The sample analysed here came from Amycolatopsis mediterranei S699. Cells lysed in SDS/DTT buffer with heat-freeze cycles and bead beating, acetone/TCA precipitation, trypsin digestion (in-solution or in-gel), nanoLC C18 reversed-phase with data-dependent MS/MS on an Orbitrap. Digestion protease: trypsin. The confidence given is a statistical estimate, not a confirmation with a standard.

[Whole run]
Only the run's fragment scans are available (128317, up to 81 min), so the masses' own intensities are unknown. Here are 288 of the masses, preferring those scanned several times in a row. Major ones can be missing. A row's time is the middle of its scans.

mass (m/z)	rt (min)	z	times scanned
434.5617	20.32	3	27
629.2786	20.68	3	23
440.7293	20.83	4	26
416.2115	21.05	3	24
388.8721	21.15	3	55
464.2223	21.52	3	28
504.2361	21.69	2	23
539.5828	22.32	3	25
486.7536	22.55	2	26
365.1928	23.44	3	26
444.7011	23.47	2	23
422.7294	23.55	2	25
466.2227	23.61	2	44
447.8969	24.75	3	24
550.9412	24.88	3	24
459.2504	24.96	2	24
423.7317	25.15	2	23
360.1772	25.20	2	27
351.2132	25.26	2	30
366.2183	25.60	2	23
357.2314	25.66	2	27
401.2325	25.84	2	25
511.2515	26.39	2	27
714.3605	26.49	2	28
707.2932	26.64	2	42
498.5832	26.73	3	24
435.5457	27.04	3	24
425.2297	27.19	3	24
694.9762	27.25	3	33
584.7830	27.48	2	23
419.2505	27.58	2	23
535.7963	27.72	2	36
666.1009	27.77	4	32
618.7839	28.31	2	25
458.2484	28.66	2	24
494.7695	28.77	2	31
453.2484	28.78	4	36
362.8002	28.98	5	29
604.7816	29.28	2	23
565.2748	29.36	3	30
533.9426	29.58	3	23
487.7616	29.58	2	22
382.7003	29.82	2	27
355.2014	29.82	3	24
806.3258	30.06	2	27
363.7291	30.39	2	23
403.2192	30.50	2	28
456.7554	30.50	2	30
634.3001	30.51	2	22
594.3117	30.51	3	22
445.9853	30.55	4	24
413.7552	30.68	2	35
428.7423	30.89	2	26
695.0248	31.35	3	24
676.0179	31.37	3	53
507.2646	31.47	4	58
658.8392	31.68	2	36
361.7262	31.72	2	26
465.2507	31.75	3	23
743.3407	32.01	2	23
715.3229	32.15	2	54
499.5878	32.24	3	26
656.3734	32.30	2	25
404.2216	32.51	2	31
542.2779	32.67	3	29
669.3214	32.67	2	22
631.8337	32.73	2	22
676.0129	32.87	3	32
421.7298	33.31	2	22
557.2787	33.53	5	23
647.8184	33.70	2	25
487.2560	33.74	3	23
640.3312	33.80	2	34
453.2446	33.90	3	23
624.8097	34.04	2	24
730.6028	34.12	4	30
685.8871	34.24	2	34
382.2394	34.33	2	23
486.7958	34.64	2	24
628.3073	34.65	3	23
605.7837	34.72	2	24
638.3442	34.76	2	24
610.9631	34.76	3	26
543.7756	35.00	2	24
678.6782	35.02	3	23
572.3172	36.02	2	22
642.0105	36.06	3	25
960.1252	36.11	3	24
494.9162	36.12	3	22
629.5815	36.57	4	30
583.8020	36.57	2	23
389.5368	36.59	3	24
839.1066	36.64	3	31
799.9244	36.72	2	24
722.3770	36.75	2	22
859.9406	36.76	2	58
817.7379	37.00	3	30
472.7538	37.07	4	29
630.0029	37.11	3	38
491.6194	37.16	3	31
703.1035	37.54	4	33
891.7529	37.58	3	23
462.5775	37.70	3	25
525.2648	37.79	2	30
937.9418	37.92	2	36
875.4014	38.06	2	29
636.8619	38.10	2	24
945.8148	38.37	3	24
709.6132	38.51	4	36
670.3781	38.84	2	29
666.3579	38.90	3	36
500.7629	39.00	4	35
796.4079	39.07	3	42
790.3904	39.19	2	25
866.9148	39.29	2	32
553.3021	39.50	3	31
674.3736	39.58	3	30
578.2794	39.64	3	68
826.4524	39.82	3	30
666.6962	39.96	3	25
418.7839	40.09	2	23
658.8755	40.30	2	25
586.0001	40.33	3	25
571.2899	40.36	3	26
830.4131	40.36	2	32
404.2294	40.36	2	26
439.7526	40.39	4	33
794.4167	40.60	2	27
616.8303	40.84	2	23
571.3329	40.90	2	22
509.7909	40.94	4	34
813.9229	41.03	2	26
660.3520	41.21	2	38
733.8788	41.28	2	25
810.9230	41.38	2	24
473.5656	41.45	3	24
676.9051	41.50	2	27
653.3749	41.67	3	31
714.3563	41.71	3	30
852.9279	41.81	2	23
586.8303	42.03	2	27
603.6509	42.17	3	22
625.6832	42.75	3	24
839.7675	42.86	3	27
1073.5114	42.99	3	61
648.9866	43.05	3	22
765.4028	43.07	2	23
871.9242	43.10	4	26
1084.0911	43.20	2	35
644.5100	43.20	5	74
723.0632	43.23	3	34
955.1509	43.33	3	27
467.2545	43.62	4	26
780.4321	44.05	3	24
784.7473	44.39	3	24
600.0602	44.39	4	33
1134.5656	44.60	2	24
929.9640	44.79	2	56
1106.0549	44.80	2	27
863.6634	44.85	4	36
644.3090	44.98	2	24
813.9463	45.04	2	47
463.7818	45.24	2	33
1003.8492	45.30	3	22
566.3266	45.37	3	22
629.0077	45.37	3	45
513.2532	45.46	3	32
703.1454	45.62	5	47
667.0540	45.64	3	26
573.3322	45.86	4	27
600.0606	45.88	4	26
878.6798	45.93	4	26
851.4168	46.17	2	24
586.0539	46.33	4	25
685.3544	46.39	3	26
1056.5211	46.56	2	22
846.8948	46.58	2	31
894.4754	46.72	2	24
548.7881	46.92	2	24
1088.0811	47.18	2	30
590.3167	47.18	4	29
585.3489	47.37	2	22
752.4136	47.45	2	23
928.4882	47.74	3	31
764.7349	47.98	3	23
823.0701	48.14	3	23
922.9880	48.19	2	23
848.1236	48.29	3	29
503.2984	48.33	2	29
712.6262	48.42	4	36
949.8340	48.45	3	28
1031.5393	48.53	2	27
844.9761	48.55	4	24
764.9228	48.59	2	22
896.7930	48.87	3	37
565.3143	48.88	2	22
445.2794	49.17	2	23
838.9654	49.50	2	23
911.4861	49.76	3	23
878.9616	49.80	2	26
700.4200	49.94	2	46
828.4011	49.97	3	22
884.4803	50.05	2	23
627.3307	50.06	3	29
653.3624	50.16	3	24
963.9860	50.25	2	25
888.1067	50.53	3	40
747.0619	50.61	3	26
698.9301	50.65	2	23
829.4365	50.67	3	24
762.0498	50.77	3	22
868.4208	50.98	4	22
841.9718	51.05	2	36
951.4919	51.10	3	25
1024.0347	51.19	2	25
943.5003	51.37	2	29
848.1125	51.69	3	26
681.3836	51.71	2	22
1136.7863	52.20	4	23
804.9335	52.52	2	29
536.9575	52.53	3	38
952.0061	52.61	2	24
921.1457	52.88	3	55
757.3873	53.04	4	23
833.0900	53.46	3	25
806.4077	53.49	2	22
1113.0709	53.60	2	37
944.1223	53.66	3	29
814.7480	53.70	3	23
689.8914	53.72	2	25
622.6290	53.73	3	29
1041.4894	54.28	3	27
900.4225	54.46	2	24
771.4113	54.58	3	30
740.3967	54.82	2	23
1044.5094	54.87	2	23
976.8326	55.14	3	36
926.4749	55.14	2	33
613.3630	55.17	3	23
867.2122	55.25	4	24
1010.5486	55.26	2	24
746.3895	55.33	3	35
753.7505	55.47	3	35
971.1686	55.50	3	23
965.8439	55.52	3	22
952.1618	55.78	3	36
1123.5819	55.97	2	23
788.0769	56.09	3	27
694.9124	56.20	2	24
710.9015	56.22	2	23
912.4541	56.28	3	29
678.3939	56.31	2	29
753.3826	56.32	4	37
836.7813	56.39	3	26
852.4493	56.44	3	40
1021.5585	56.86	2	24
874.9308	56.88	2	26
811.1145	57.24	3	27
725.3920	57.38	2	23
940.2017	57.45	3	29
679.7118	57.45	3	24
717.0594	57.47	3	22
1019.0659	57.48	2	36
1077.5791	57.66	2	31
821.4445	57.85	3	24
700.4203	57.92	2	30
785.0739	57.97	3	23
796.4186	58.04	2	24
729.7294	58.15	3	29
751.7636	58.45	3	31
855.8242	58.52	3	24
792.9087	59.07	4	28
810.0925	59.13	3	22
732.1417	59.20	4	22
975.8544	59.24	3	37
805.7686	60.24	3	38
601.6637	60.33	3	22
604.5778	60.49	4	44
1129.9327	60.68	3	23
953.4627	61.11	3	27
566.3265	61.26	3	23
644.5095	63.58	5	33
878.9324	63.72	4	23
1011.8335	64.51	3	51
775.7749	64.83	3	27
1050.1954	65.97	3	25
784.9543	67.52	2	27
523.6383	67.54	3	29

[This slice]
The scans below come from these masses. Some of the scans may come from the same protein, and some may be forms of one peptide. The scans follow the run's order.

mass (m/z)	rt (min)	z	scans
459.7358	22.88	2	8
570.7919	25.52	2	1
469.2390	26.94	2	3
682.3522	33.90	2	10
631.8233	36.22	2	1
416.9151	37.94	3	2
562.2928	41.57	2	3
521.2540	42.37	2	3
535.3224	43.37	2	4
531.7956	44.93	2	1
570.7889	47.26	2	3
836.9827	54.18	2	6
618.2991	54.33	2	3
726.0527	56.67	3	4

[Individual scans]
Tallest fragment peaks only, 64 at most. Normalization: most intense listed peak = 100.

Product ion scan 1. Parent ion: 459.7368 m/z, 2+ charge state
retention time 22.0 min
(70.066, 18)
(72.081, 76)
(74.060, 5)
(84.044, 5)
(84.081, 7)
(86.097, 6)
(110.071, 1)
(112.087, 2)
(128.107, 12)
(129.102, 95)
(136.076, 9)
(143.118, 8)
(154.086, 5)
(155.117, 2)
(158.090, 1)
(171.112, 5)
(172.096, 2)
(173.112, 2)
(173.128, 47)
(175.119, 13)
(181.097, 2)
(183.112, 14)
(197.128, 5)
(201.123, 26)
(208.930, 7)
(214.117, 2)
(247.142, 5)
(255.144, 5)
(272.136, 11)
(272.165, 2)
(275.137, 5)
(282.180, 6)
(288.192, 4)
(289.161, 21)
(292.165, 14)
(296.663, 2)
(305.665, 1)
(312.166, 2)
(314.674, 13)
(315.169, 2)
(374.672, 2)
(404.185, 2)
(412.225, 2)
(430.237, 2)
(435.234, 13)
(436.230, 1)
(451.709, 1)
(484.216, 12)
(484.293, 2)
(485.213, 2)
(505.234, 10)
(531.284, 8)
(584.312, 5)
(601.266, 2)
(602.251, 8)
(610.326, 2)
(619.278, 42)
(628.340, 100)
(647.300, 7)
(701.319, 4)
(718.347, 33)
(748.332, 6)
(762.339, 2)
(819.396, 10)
Marked peaks:
  72.081 imm(V)
  74.060 imm(T)
  112.087 imm(R-NH3)
  158.090 y1-NH3
  173.128 a2
  175.119 y1
  183.112 b2-H2O
  201.123 b2
  214.117 int(VN)
  272.136 y2-NH3
  282.180 b3-H2O
  289.161 y2
  404.185 y3
  505.234 y4
  601.266 y5-H2O
  602.251 y5-NH3
  619.278 y5
  701.319 y6-NH3
  718.347 y6
  819.396 y7
Top hit: VTVNTDNR [99%]

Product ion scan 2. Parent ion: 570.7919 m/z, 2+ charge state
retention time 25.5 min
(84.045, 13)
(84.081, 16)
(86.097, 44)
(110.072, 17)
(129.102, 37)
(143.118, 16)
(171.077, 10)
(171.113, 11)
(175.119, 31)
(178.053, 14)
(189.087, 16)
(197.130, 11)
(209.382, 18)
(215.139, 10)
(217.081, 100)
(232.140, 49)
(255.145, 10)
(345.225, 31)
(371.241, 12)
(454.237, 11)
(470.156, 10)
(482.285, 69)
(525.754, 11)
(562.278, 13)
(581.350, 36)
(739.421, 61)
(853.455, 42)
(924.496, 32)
Marked peaks:
  86.097 imm(L/I)
  110.072 imm(H)
  143.118 int(LG-CO)
  171.113 int(LG)
  175.119 y1
  189.087 a2
  217.081 b2
  232.140 y2
  345.225 y3
  454.237 y9-NH3^2
  482.285 y4
  562.278 parent-NH3^2
  581.350 y5
  739.421 y7
  853.455 y8
  924.496 y9
Top hit: TDANGTVHLGR [99%]

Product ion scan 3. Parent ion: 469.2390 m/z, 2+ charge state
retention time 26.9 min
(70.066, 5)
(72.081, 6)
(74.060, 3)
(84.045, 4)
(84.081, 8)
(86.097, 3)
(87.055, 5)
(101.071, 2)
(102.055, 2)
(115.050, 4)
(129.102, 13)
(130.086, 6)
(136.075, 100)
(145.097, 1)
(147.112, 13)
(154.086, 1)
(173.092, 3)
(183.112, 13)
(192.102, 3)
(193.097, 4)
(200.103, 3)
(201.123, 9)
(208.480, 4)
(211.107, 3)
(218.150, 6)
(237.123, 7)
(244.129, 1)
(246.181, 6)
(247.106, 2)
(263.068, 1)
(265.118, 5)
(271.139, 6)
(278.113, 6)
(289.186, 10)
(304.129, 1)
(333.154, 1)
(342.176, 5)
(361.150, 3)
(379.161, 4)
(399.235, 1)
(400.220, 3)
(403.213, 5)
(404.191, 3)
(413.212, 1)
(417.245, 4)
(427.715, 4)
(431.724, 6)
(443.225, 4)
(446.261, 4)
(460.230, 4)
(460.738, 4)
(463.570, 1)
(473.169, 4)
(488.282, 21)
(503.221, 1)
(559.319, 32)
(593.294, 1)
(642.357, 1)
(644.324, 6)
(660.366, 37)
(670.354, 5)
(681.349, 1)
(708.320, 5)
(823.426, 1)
Marked peaks:
  74.060 imm(T)
  84.045 imm(Q-NH3)
  84.081 imm(K-NH3)
  87.055 a2
  101.071 imm(Q)
  115.050 b2
  129.102 y1-H2O
  130.086 y1-NH3
  136.075 imm(Y)
  145.097 int(TA-CO)
  147.112 y1
  173.092 int(TA)
  200.103 int(AQ)
  201.123 y2-NH3
  218.150 y2
  237.123 int(YT-CO)
  244.129 int(TAA)
  247.106 int(YT-H2O)
  265.118 int(YT)
  271.139 int(AAQ)
  278.113 b3
  289.186 y3
  342.176 int(AAQA)
  361.150 b4-H2O
  379.161 b4
  399.235 y4-H2O
  400.220 y4-NH3
  403.213 y8-H2O^2
  417.245 y4
  431.724 y9-H2O^2
  460.230 parent-H2O^2
  488.282 y5
  503.221 b6-H2O
  559.319 y6
  642.357 y7-H2O
  660.366 y7
  823.426 y8
Top hit: GGYTAAQAAK [99%]

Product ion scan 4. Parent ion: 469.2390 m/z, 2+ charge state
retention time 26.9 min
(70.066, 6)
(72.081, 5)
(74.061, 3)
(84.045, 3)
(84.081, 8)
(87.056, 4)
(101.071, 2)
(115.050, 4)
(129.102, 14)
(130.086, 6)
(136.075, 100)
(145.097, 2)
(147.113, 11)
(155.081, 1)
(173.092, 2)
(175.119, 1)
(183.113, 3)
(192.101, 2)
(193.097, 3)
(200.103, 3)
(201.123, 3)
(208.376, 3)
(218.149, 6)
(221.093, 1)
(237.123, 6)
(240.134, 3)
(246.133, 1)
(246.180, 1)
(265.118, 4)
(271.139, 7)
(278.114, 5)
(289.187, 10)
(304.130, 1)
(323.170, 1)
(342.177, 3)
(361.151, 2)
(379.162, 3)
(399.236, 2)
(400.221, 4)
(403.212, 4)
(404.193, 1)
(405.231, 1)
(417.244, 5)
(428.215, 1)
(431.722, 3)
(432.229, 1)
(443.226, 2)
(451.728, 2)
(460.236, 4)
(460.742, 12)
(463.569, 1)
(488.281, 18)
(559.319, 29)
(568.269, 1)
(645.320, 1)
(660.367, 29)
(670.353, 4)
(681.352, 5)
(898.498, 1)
Same precursor as scan 3 and at about the same time. The peaks in common include scan 3's b4, y1, y2, y3, y4, y5, y6 and y7.
Marked peaks:
  74.061 imm(T)
  84.045 imm(Q-NH3)
  84.081 imm(K-NH3)
  87.056 a2
  101.071 imm(Q)
  115.050 b2
  129.102 y1-H2O
  130.086 y1-NH3
  136.075 imm(Y)
  145.097 int(TA-CO)
  147.113 y1
  155.081 int(TA-H2O)
  173.092 int(TA)
  193.097 int(GY-CO)
  200.103 int(AQ)
  201.123 y2-NH3
  218.149 y2
  221.093 int(GY)
  237.123 int(YT-CO)
  265.118 int(YT)
  271.139 int(AAQ)
  278.114 b3
  289.187 y3
  342.177 int(AAQA)
  361.151 b4-H2O
  379.162 b4
  399.236 y4-H2O
  400.221 y4-NH3
  403.212 y8-H2O^2
  417.244 y4
  431.722 y9-H2O^2
  460.236 parent-H2O^2
  488.281 y5
  559.319 y6
  660.367 y7
Top hit: GGYTAAQAAK [99%]

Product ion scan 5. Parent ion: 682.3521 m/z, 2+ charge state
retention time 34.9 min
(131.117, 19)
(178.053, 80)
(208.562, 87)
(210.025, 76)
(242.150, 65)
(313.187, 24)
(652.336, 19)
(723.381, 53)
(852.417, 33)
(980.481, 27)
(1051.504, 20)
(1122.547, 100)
Marked peaks:
  242.150 b2
  313.187 b3
  652.336 y6
  723.381 y7
  852.417 y8
  980.481 y9
  1051.504 y10
  1122.547 y11
Top hit: LQAAQEAATSFAR [99%]

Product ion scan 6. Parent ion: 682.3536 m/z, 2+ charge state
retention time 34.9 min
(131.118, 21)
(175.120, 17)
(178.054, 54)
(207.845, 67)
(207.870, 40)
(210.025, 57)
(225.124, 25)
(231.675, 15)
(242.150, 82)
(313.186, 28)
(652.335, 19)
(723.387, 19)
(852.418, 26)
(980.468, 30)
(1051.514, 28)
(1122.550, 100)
Same precursor as scan 5 and at about the same time. Shared peaks include that scan's b2, b3, y6, y7, y8, y9, y10 and y11.
Marked peaks:
  175.120 y1
  225.124 b2-NH3
  242.150 b2
  313.186 b3
  652.335 y6
  723.387 y7
  852.418 y8
  980.468 y9
  1051.514 y10
  1122.550 y11
Top hit: LQAAQEAATSFAR [99%]

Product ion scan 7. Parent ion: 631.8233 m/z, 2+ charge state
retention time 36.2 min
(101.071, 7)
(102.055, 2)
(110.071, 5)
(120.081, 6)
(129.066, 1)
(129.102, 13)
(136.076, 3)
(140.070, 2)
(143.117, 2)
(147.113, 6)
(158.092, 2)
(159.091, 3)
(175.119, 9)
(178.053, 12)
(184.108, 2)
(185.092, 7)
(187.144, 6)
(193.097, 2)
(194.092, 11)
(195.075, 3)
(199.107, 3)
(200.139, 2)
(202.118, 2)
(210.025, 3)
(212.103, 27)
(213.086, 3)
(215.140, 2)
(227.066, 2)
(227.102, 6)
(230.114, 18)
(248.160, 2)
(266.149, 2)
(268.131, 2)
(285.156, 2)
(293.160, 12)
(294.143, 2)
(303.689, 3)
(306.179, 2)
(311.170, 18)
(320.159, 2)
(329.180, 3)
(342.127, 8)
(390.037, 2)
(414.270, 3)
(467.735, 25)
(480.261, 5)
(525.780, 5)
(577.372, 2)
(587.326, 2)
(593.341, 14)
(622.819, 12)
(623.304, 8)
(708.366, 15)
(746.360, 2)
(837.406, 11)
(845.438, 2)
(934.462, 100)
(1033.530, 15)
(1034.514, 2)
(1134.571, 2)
Marked peaks:
  101.071 a1
  102.055 imm(E)
  136.076 imm(Y)
  158.092 y1-NH3
  175.119 y1
  199.107 int(PE-CO)
  202.118 a2
  212.103 b2-H2O
  213.086 b2-NH3
  227.102 int(PE)
  230.114 b2
  311.170 b3-H2O
  329.180 b3
  342.127 int(PED)
  467.735 y8^2
  480.261 y4
  593.341 y5
  622.819 parent-H2O^2
  623.304 parent-NH3^2
  708.366 y6
  837.406 y7
  934.462 y8
  1033.530 y9
  1134.571 y10
Top hit: QTVPEDLYAAR [99%]

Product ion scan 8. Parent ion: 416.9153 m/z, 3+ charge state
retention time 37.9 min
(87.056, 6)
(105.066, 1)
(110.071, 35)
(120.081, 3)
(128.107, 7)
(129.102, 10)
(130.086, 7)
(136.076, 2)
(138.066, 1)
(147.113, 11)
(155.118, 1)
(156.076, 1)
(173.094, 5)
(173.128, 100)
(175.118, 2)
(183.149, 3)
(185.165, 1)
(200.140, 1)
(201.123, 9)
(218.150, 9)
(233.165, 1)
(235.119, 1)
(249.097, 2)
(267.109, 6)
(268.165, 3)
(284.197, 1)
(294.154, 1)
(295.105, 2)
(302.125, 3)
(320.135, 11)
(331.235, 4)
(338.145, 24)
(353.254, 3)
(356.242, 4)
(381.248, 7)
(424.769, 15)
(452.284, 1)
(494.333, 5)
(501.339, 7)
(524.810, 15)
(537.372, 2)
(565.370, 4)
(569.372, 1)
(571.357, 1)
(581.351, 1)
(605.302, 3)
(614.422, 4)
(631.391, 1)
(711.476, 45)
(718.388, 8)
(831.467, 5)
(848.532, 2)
Marked peaks:
  110.071 imm(H)
  129.102 y1-H2O
  130.086 y1-NH3
  147.113 y1
  173.128 a2
  200.140 y2-H2O
  201.123 b2
  218.150 y2
  235.119 int(HP)
  249.097 int(EH-H2O)
  267.109 int(EH)
  268.165 int(PIG)
  284.197 int(IGL)
  320.135 int(AEH-H2O)
  331.235 y3
  338.145 int(AEH)
  356.242 y7^2
  381.248 int(PIGL)
  424.769 y8^2
  494.333 int(PIGLL)
  501.339 y5
  524.810 y10^2
  565.370 int(PIGLLA)
  581.351 y11^2
  614.422 y6
  711.476 y7
  848.532 y8
Top hit: SIAEHPIGLLAK [99%]

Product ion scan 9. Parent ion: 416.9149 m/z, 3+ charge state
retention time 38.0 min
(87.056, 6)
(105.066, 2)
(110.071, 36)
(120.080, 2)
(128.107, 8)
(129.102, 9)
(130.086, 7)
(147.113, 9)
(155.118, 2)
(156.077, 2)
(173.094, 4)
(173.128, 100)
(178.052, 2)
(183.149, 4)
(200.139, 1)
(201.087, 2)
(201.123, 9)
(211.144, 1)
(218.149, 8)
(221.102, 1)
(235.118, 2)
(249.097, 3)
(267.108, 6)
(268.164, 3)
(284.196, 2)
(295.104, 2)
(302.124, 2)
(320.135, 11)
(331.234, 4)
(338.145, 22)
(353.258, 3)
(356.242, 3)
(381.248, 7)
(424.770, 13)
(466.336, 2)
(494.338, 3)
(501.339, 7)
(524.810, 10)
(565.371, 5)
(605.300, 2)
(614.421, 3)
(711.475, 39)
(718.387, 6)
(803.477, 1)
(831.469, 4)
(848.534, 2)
The same precursor as scan 8 and at about the same time. Shared peaks include scan 8's y3, y5, y6, y7, y7^2, y8, y8^2 and y10^2.
Marked peaks:
  110.071 imm(H)
  129.102 y1-H2O
  130.086 y1-NH3
  147.113 y1
  173.094 int(AE-CO)
  173.128 a2
  183.149 int(PI-CO)
  200.139 y2-H2O
  201.087 int(AE)
  201.123 b2
  211.144 int(PI)
  218.149 y2
  235.118 int(HP)
  249.097 int(EH-H2O)
  267.108 int(EH)
  268.164 int(PIG)
  284.196 int(IGL)
  320.135 int(AEH-H2O)
  331.234 y3
  338.145 int(AEH)
  356.242 y7^2
  381.248 int(PIGL)
  424.770 y8^2
  501.339 y5
  524.810 y10^2
  565.371 int(PIGLLA)
  614.421 y6
  711.475 y7
  848.534 y8
Top hit: SIAEHPIGLLAK [99%]

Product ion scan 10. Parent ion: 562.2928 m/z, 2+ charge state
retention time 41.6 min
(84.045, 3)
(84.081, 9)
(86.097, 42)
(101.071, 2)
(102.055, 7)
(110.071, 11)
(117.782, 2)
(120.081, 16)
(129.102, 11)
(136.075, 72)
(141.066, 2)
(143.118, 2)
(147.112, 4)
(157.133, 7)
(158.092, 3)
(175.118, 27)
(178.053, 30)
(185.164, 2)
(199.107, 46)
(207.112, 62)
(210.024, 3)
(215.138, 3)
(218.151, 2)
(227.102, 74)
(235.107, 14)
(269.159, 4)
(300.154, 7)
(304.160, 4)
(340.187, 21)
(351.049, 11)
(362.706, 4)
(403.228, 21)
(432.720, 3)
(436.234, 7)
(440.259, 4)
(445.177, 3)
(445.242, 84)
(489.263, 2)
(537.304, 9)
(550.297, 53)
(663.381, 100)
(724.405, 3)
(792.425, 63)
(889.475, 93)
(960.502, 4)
Marked peaks:
  84.045 imm(E-H2O)
  86.097 imm(L/I)
  102.055 imm(E)
  120.081 imm(F)
  136.075 imm(Y)
  158.092 y1-NH3
  175.118 y1
  199.107 int(PE-CO)
  207.112 a2
  227.102 int(PE)
  235.107 b2
  304.160 y2
  340.187 int(PEL)
  403.228 y3
  436.234 y7-H2O^2
  445.242 y7^2
  550.297 y4
  663.381 y5
  792.425 y6
  889.475 y7
Top hit: YAPELFVER [99%]

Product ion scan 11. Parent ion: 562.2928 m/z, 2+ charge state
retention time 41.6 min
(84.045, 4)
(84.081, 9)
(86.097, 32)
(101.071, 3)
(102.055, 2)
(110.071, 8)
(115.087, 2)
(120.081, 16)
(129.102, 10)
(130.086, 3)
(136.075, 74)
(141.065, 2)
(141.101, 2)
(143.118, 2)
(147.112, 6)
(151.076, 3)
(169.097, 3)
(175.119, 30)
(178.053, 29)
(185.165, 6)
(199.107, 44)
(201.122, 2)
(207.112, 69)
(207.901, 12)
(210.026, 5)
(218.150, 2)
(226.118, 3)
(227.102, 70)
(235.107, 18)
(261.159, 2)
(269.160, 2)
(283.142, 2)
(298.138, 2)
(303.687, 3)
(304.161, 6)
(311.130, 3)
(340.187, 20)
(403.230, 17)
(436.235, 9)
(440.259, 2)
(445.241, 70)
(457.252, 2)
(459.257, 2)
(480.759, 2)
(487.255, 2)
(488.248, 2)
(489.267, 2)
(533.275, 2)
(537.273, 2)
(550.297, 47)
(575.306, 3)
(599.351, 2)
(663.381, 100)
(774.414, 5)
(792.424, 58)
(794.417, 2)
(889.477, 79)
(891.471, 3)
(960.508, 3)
The same precursor as scan 10 and at about the same time. Shared peaks include scan 10's y1, y2, y3, y4, y5, y6, y7 and y7^2.
Marked peaks:
  84.045 imm(E-H2O)
  86.097 imm(L/I)
  102.055 imm(E)
  120.081 imm(F)
  136.075 imm(Y)
  141.101 int(AP-CO)
  169.097 int(AP)
  175.119 y1
  199.107 int(PE-CO)
  207.112 a2
  227.102 int(PE)
  235.107 b2
  261.159 int(LF)
  298.138 int(APE)
  304.161 y2
  340.187 int(PEL)
  403.230 y3
  436.235 y7-H2O^2
  445.241 y7^2
  480.759 y8^2
  487.255 int(PELF)
  489.267 int(ELFV)
  533.275 y4-NH3
  550.297 y4
  663.381 y5
  774.414 y6-H2O
  792.424 y6
  889.477 y7
  960.508 y8
Top hit: YAPELFVER [99%]

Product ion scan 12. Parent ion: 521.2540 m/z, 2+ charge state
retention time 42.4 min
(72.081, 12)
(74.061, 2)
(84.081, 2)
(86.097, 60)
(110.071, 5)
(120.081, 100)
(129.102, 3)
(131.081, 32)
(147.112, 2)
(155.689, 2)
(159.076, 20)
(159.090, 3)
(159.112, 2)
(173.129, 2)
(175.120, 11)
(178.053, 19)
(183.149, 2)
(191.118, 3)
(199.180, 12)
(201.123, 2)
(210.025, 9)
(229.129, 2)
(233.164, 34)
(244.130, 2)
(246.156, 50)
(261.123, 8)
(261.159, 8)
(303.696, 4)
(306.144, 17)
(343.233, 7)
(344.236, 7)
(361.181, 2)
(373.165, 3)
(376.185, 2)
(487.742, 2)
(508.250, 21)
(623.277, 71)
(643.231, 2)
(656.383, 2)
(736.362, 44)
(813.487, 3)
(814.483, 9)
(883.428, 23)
Marked peaks:
  86.097 imm(L/I)
  120.081 imm(F)
  131.081 a2
  159.076 b2
  175.120 y1
  229.129 y2-NH3
  233.164 int(FI-CO)
  246.156 y2
  261.159 int(FI)
  306.144 b3
  361.181 y3
  376.185 int(FID)
  508.250 y4
  623.277 y5
  736.362 y6
  883.428 y7
Top hit: SAFIDFDAR [99%]

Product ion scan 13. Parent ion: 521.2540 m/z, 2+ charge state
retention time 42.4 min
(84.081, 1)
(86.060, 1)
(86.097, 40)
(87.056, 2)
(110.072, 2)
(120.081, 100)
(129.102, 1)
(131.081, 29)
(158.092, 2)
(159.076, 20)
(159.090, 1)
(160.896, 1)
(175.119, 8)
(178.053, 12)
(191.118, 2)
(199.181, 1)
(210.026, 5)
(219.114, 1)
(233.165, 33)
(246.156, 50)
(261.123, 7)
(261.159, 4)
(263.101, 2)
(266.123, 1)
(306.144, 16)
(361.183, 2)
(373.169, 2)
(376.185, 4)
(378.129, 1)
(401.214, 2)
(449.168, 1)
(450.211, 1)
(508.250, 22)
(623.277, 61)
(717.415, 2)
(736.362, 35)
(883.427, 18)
The same precursor as scan 12 and at about the same time. Recurring here: scan 12's b3, y1, y2, y3, y4, y5, y6 and y7.
Marked peaks:
  86.097 imm(L/I)
  120.081 imm(F)
  131.081 a2
  158.092 y1-NH3
  159.076 b2
  175.119 y1
  191.118 int(AF-CO)
  219.114 int(AF)
  233.165 int(FI-CO)
  246.156 y2
  261.159 int(FI)
  263.101 int(DF)
  306.144 b3
  361.183 y3
  376.185 int(FID)
  378.129 int(DFD)
  401.214 b4-H2O
  449.168 int(DFDA)
  508.250 y4
  623.277 y5
  736.362 y6
  883.427 y7
Top hit: SAFIDFDAR [99%]

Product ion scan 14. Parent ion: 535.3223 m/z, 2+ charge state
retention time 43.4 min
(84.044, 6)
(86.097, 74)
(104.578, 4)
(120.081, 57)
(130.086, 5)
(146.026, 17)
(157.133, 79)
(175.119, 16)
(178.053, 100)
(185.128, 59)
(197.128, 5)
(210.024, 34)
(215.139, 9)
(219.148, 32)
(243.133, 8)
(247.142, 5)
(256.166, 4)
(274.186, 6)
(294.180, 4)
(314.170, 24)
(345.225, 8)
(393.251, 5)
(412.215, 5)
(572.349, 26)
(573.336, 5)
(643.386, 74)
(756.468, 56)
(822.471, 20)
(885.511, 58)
Marked peaks:
  84.044 imm(E-H2O)
  86.097 imm(L/I)
  157.133 a2
  175.119 y1
  185.128 b2
  215.139 int(LE-CO)
  243.133 int(LE)
  274.186 y2
  314.170 b3
  345.225 y3
  572.349 y5
  643.386 y6
  756.468 y7
  885.511 y8
Top hit: ALEIANLAVR [99%]

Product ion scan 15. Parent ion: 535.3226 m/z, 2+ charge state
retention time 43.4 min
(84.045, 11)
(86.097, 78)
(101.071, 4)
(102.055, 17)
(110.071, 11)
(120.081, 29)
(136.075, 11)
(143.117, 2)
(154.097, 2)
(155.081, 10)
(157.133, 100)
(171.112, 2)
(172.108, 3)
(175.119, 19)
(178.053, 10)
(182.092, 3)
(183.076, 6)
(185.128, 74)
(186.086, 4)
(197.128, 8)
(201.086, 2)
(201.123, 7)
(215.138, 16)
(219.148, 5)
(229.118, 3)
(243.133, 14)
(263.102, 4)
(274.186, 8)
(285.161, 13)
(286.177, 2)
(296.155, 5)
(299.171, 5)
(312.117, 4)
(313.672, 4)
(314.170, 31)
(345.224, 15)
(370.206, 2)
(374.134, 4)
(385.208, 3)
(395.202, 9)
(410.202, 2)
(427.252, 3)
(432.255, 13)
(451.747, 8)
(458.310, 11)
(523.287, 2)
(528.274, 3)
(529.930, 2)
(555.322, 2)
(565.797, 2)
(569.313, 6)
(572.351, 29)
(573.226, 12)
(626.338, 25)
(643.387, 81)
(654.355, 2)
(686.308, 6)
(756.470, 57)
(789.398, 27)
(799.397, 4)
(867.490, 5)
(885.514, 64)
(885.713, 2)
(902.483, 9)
Same precursor as scan 14 and at about the same time. Shared peaks include that scan's b3, y1, y2, y3, y5, y6, y7 and y8.
Marked peaks:
  84.045 imm(E-H2O)
  86.097 imm(L/I)
  102.055 imm(E)
  143.117 int(AV-CO)
  157.133 a2
  171.112 int(AV)
  175.119 y1
  185.128 b2
  186.086 int(AN)
  215.138 int(LE-CO)
  243.133 int(LE)
  274.186 y2
  286.177 a3
  299.171 int(IAN)
  314.170 b3
  345.224 y3
  370.206 int(ANLA)
  427.252 b4
  458.310 y4
  555.322 y5-NH3
  572.351 y5
  643.387 y6
  756.470 y7
  885.514 y8
Top hit: ALEIANLAVR [99%]
Likely co-fragmented peptide: QAEFDILYGHGISR, 3+, precursor 535.94. Ions: y4 432.255, y5 569.313, y6 626.338, y7 789.398, y8 902.483

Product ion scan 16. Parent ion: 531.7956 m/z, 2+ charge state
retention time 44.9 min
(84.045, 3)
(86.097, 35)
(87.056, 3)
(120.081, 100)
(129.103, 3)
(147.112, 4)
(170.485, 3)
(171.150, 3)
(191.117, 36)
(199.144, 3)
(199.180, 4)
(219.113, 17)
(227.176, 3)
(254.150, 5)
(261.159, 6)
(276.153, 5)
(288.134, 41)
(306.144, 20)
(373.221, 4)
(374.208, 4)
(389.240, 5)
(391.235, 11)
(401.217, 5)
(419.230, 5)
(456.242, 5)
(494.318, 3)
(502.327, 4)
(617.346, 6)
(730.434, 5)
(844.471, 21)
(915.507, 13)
Marked peaks:
  84.045 imm(E-H2O)
  86.097 imm(L/I)
  87.056 imm(N)
  120.081 imm(F)
  129.103 y1-H2O
  147.112 y1
  191.117 a2
  199.180 int(LL-CO)
  219.113 b2
  227.176 int(LL)
  276.153 y2
  389.240 y3
  456.242 int(NLDL)
  502.327 y4
  617.346 y5
  730.434 y6
  844.471 y7
  915.507 y8
Top hit: FANLDLLEK [99%]

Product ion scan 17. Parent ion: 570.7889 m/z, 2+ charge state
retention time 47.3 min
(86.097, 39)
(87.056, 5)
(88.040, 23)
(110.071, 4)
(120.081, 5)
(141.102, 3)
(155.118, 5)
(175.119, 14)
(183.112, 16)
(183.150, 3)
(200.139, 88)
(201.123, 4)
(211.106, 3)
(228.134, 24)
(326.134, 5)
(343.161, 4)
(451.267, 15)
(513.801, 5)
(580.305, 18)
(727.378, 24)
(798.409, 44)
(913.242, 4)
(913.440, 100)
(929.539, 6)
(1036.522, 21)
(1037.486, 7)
Marked peaks:
  86.097 imm(L/I)
  87.056 a1
  88.040 imm(D)
  120.081 imm(F)
  175.119 y1
  200.139 a2
  211.106 b2-NH3
  228.134 b2
  326.134 b3-NH3
  343.161 b3
  451.267 y3
  580.305 y4
  727.378 y5
  798.409 y6
  913.440 y7
Top hit: NLDAFEYLR [99%]

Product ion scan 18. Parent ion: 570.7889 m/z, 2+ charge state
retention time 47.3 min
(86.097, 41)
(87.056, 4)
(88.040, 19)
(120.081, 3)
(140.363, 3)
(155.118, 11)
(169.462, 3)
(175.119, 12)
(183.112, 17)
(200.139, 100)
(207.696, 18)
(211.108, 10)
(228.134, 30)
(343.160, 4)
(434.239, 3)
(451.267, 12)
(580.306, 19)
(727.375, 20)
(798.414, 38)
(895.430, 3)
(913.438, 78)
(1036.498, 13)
The same precursor as scan 17 and at about the same time. The peaks in common include that scan's b2, b3, y1, y3, y4, y5, y6 and y7.
Marked peaks:
  86.097 imm(L/I)
  87.056 a1
  88.040 imm(D)
  120.081 imm(F)
  175.119 y1
  200.139 a2
  211.108 b2-NH3
  228.134 b2
  343.160 b3
  434.239 y3-NH3
  451.267 y3
  580.306 y4
  727.375 y5
  798.414 y6
  895.430 y7-H2O
  913.438 y7
Top hit: NLDAFEYLR [99%]

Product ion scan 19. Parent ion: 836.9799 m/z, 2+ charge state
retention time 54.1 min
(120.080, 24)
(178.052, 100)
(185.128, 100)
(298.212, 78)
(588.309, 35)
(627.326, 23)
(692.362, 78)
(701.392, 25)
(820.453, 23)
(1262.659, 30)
Marked peaks:
  185.128 b2
  298.212 b3
  692.362 y7
  820.453 y8
  1262.659 y12
Top hit: LALIDDVIKPGYAALT [90%]

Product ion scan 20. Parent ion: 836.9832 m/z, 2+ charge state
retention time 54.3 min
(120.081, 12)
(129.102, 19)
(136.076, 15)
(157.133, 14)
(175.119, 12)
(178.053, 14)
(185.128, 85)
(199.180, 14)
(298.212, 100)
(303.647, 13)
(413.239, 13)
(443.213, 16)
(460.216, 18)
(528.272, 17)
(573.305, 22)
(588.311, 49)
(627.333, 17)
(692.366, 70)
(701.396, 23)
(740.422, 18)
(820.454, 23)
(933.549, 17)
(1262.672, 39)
The same precursor as scan 19 and at about the same time. Shared peaks include that scan's b2, b3, y7, y8 and y12.
Marked peaks:
  136.076 imm(Y)
  157.133 a2
  185.128 b2
  298.212 b3
  413.239 int(ALID)
  443.213 int(IDDV)
  573.305 int(PGYAAL)
  692.366 y7
  740.422 b7
  820.454 y8
  933.549 y9
  1262.672 y12
Top hit: LALIDDVIKPGYAALT [90%]

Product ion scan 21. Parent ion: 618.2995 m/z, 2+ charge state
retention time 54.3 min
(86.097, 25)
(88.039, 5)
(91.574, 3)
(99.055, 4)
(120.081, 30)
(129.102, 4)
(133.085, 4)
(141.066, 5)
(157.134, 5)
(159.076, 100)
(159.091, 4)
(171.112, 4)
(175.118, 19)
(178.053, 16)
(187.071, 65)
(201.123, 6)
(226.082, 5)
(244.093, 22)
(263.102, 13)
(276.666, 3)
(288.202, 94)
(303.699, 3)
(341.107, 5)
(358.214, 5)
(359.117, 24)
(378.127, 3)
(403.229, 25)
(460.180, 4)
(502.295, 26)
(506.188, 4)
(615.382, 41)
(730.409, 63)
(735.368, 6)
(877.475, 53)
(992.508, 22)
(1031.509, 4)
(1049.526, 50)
Marked peaks:
  86.097 imm(L/I)
  88.039 a1
  120.081 imm(F)
  159.076 a2
  175.118 y1
  187.071 b2
  226.082 b3-H2O
  244.093 b3
  263.102 int(DF)
  288.202 y2
  341.107 b4-H2O
  359.117 b4
  378.127 int(DFD)
  403.229 y3
  502.295 y4
  506.188 b5
  615.382 y5
  730.409 y6
  877.475 y7
  992.508 y8
  1031.509 y9-H2O
  1049.526 y9
Top hit: DAGDFDLVDLR [99%]

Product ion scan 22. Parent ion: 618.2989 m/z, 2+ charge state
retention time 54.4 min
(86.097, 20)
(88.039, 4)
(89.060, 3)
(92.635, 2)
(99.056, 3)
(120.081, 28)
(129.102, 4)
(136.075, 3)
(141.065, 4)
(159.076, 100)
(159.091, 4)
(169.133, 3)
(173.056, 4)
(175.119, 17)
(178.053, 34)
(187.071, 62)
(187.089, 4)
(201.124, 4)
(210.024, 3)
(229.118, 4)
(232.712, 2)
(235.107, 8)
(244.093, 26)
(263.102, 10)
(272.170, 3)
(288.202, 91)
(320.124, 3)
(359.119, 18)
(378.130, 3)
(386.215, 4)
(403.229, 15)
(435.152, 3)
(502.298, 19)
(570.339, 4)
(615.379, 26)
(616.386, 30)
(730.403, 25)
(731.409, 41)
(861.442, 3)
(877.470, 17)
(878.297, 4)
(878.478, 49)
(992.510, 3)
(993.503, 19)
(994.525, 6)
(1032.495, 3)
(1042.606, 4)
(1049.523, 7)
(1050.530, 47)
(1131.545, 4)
The same precursor as scan 21 and at about the same time. Recurring here: scan 21's y2, y3, y4, y5, y6, y7, y8 and y9.
Marked peaks:
  86.097 imm(L/I)
  88.039 a1
  120.081 imm(F)
  159.076 a2
  173.056 int(GD)
  175.119 y1
  187.071 b2
  201.124 int(DL-CO)
  229.118 int(DL)
  235.107 int(DF-CO)
  244.093 b3
  263.102 int(DF)
  288.202 y2
  320.124 int(GDF)
  359.119 b4
  378.130 int(DFD)
  403.229 y3
  435.152 int(GDFD)
  502.298 y4
  615.379 y5
  730.403 y6
  877.470 y7
  992.510 y8
  1032.495 y9-NH3
  1049.523 y9
Top hit: DAGDFDLVDLR [99%]

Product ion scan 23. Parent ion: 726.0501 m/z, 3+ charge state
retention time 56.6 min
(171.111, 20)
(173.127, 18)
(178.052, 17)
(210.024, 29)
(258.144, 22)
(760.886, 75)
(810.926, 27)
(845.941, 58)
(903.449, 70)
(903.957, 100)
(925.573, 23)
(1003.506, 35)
Marked peaks:
  171.111 b2
  258.144 b3
  760.886 y14^2
  845.941 y16^2
  903.449 y17^2
  903.957 y17^2 13C
  1003.506 y19^2
Top hit: GLSLDAVVEAVQAGFTEGTRR [90%]

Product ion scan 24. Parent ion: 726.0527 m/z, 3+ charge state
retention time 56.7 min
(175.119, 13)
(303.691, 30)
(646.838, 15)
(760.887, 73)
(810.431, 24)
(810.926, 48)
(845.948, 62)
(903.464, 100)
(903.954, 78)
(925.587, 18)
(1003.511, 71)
The same precursor as scan 23 and at about the same time. The peaks in common include scan 23's y14^2, y16^2, y17^2 and y19^2.
Marked peaks:
  175.119 y1
  646.838 y12^2
  760.887 y14^2
  810.431 y15^2
  845.948 y16^2
  903.464 y17^2
  1003.511 y19^2
Top hit: GLSLDAVVEAVQAGFTEGTRR [90%]

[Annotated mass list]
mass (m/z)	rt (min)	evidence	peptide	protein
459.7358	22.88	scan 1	VTVNTDNR	adenosine deaminase (A0A9R0NRL8)
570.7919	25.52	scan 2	TDANGTVHLGR	adenosine deaminase (A0A9R0NRL8)
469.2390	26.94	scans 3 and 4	GGYTAAQAAK	VWFA domain-containing protein (A0A9R0NZI8)
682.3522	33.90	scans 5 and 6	LQAAQEAATSFAR	VWFA domain-containing protein (A0A9R0NZI8)
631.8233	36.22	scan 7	QTVPEDLYAAR	VWFA domain-containing protein (A0A9R0NZI8)
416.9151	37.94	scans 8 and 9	SIAEHPIGLLAK	adenosine deaminase (A0A9R0NRL8)
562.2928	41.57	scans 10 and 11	YAPELFVER	adenosine deaminase (A0A9R0NRL8)
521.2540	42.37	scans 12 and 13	SAFIDFDAR	adenosine deaminase (A0A9R0NRL8)
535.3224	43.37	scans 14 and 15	ALEIANLAVR	adenosine deaminase (A0A9R0NRL8)
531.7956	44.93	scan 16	FANLDLLEK	VWFA domain-containing protein (A0A9R0NZI8)
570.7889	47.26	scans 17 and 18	NLDAFEYLR	adenosine deaminase (A0A9R0NRL8)
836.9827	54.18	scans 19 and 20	LALIDDVIKPGYAALT	adenosine deaminase (A0A9R0NRL8)
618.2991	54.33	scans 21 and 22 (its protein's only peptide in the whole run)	DAGDFDLVDLR	Immunity protein 7 (A0A9R0U5I0) (rests on one peptide)
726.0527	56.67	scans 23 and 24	GLSLDAVVEAVQAGFTEGTRR	adenosine deaminase (A0A9R0NRL8)

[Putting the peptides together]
- Scans 1, 2, 8, 9, 10, 11, 12, 13, 14, 15, 17, 18, 19, 20, 23 and 24: 9 peptides of adenosine deaminase (RAM_04400, A0A9R0NRL8). These scans cover residues 92-121, 144-153, 176-184, 227-237, 264-275, 280-287 and 322-346 of its 346 residues.
- Scans 3, 4, 5, 6, 7 and 16: 4 peptides of VWFA domain-containing protein (RAM_25195, A0A9R0NZI8). These scans cover residues 39-47, 111-123 and 205-225 of its 326 residues.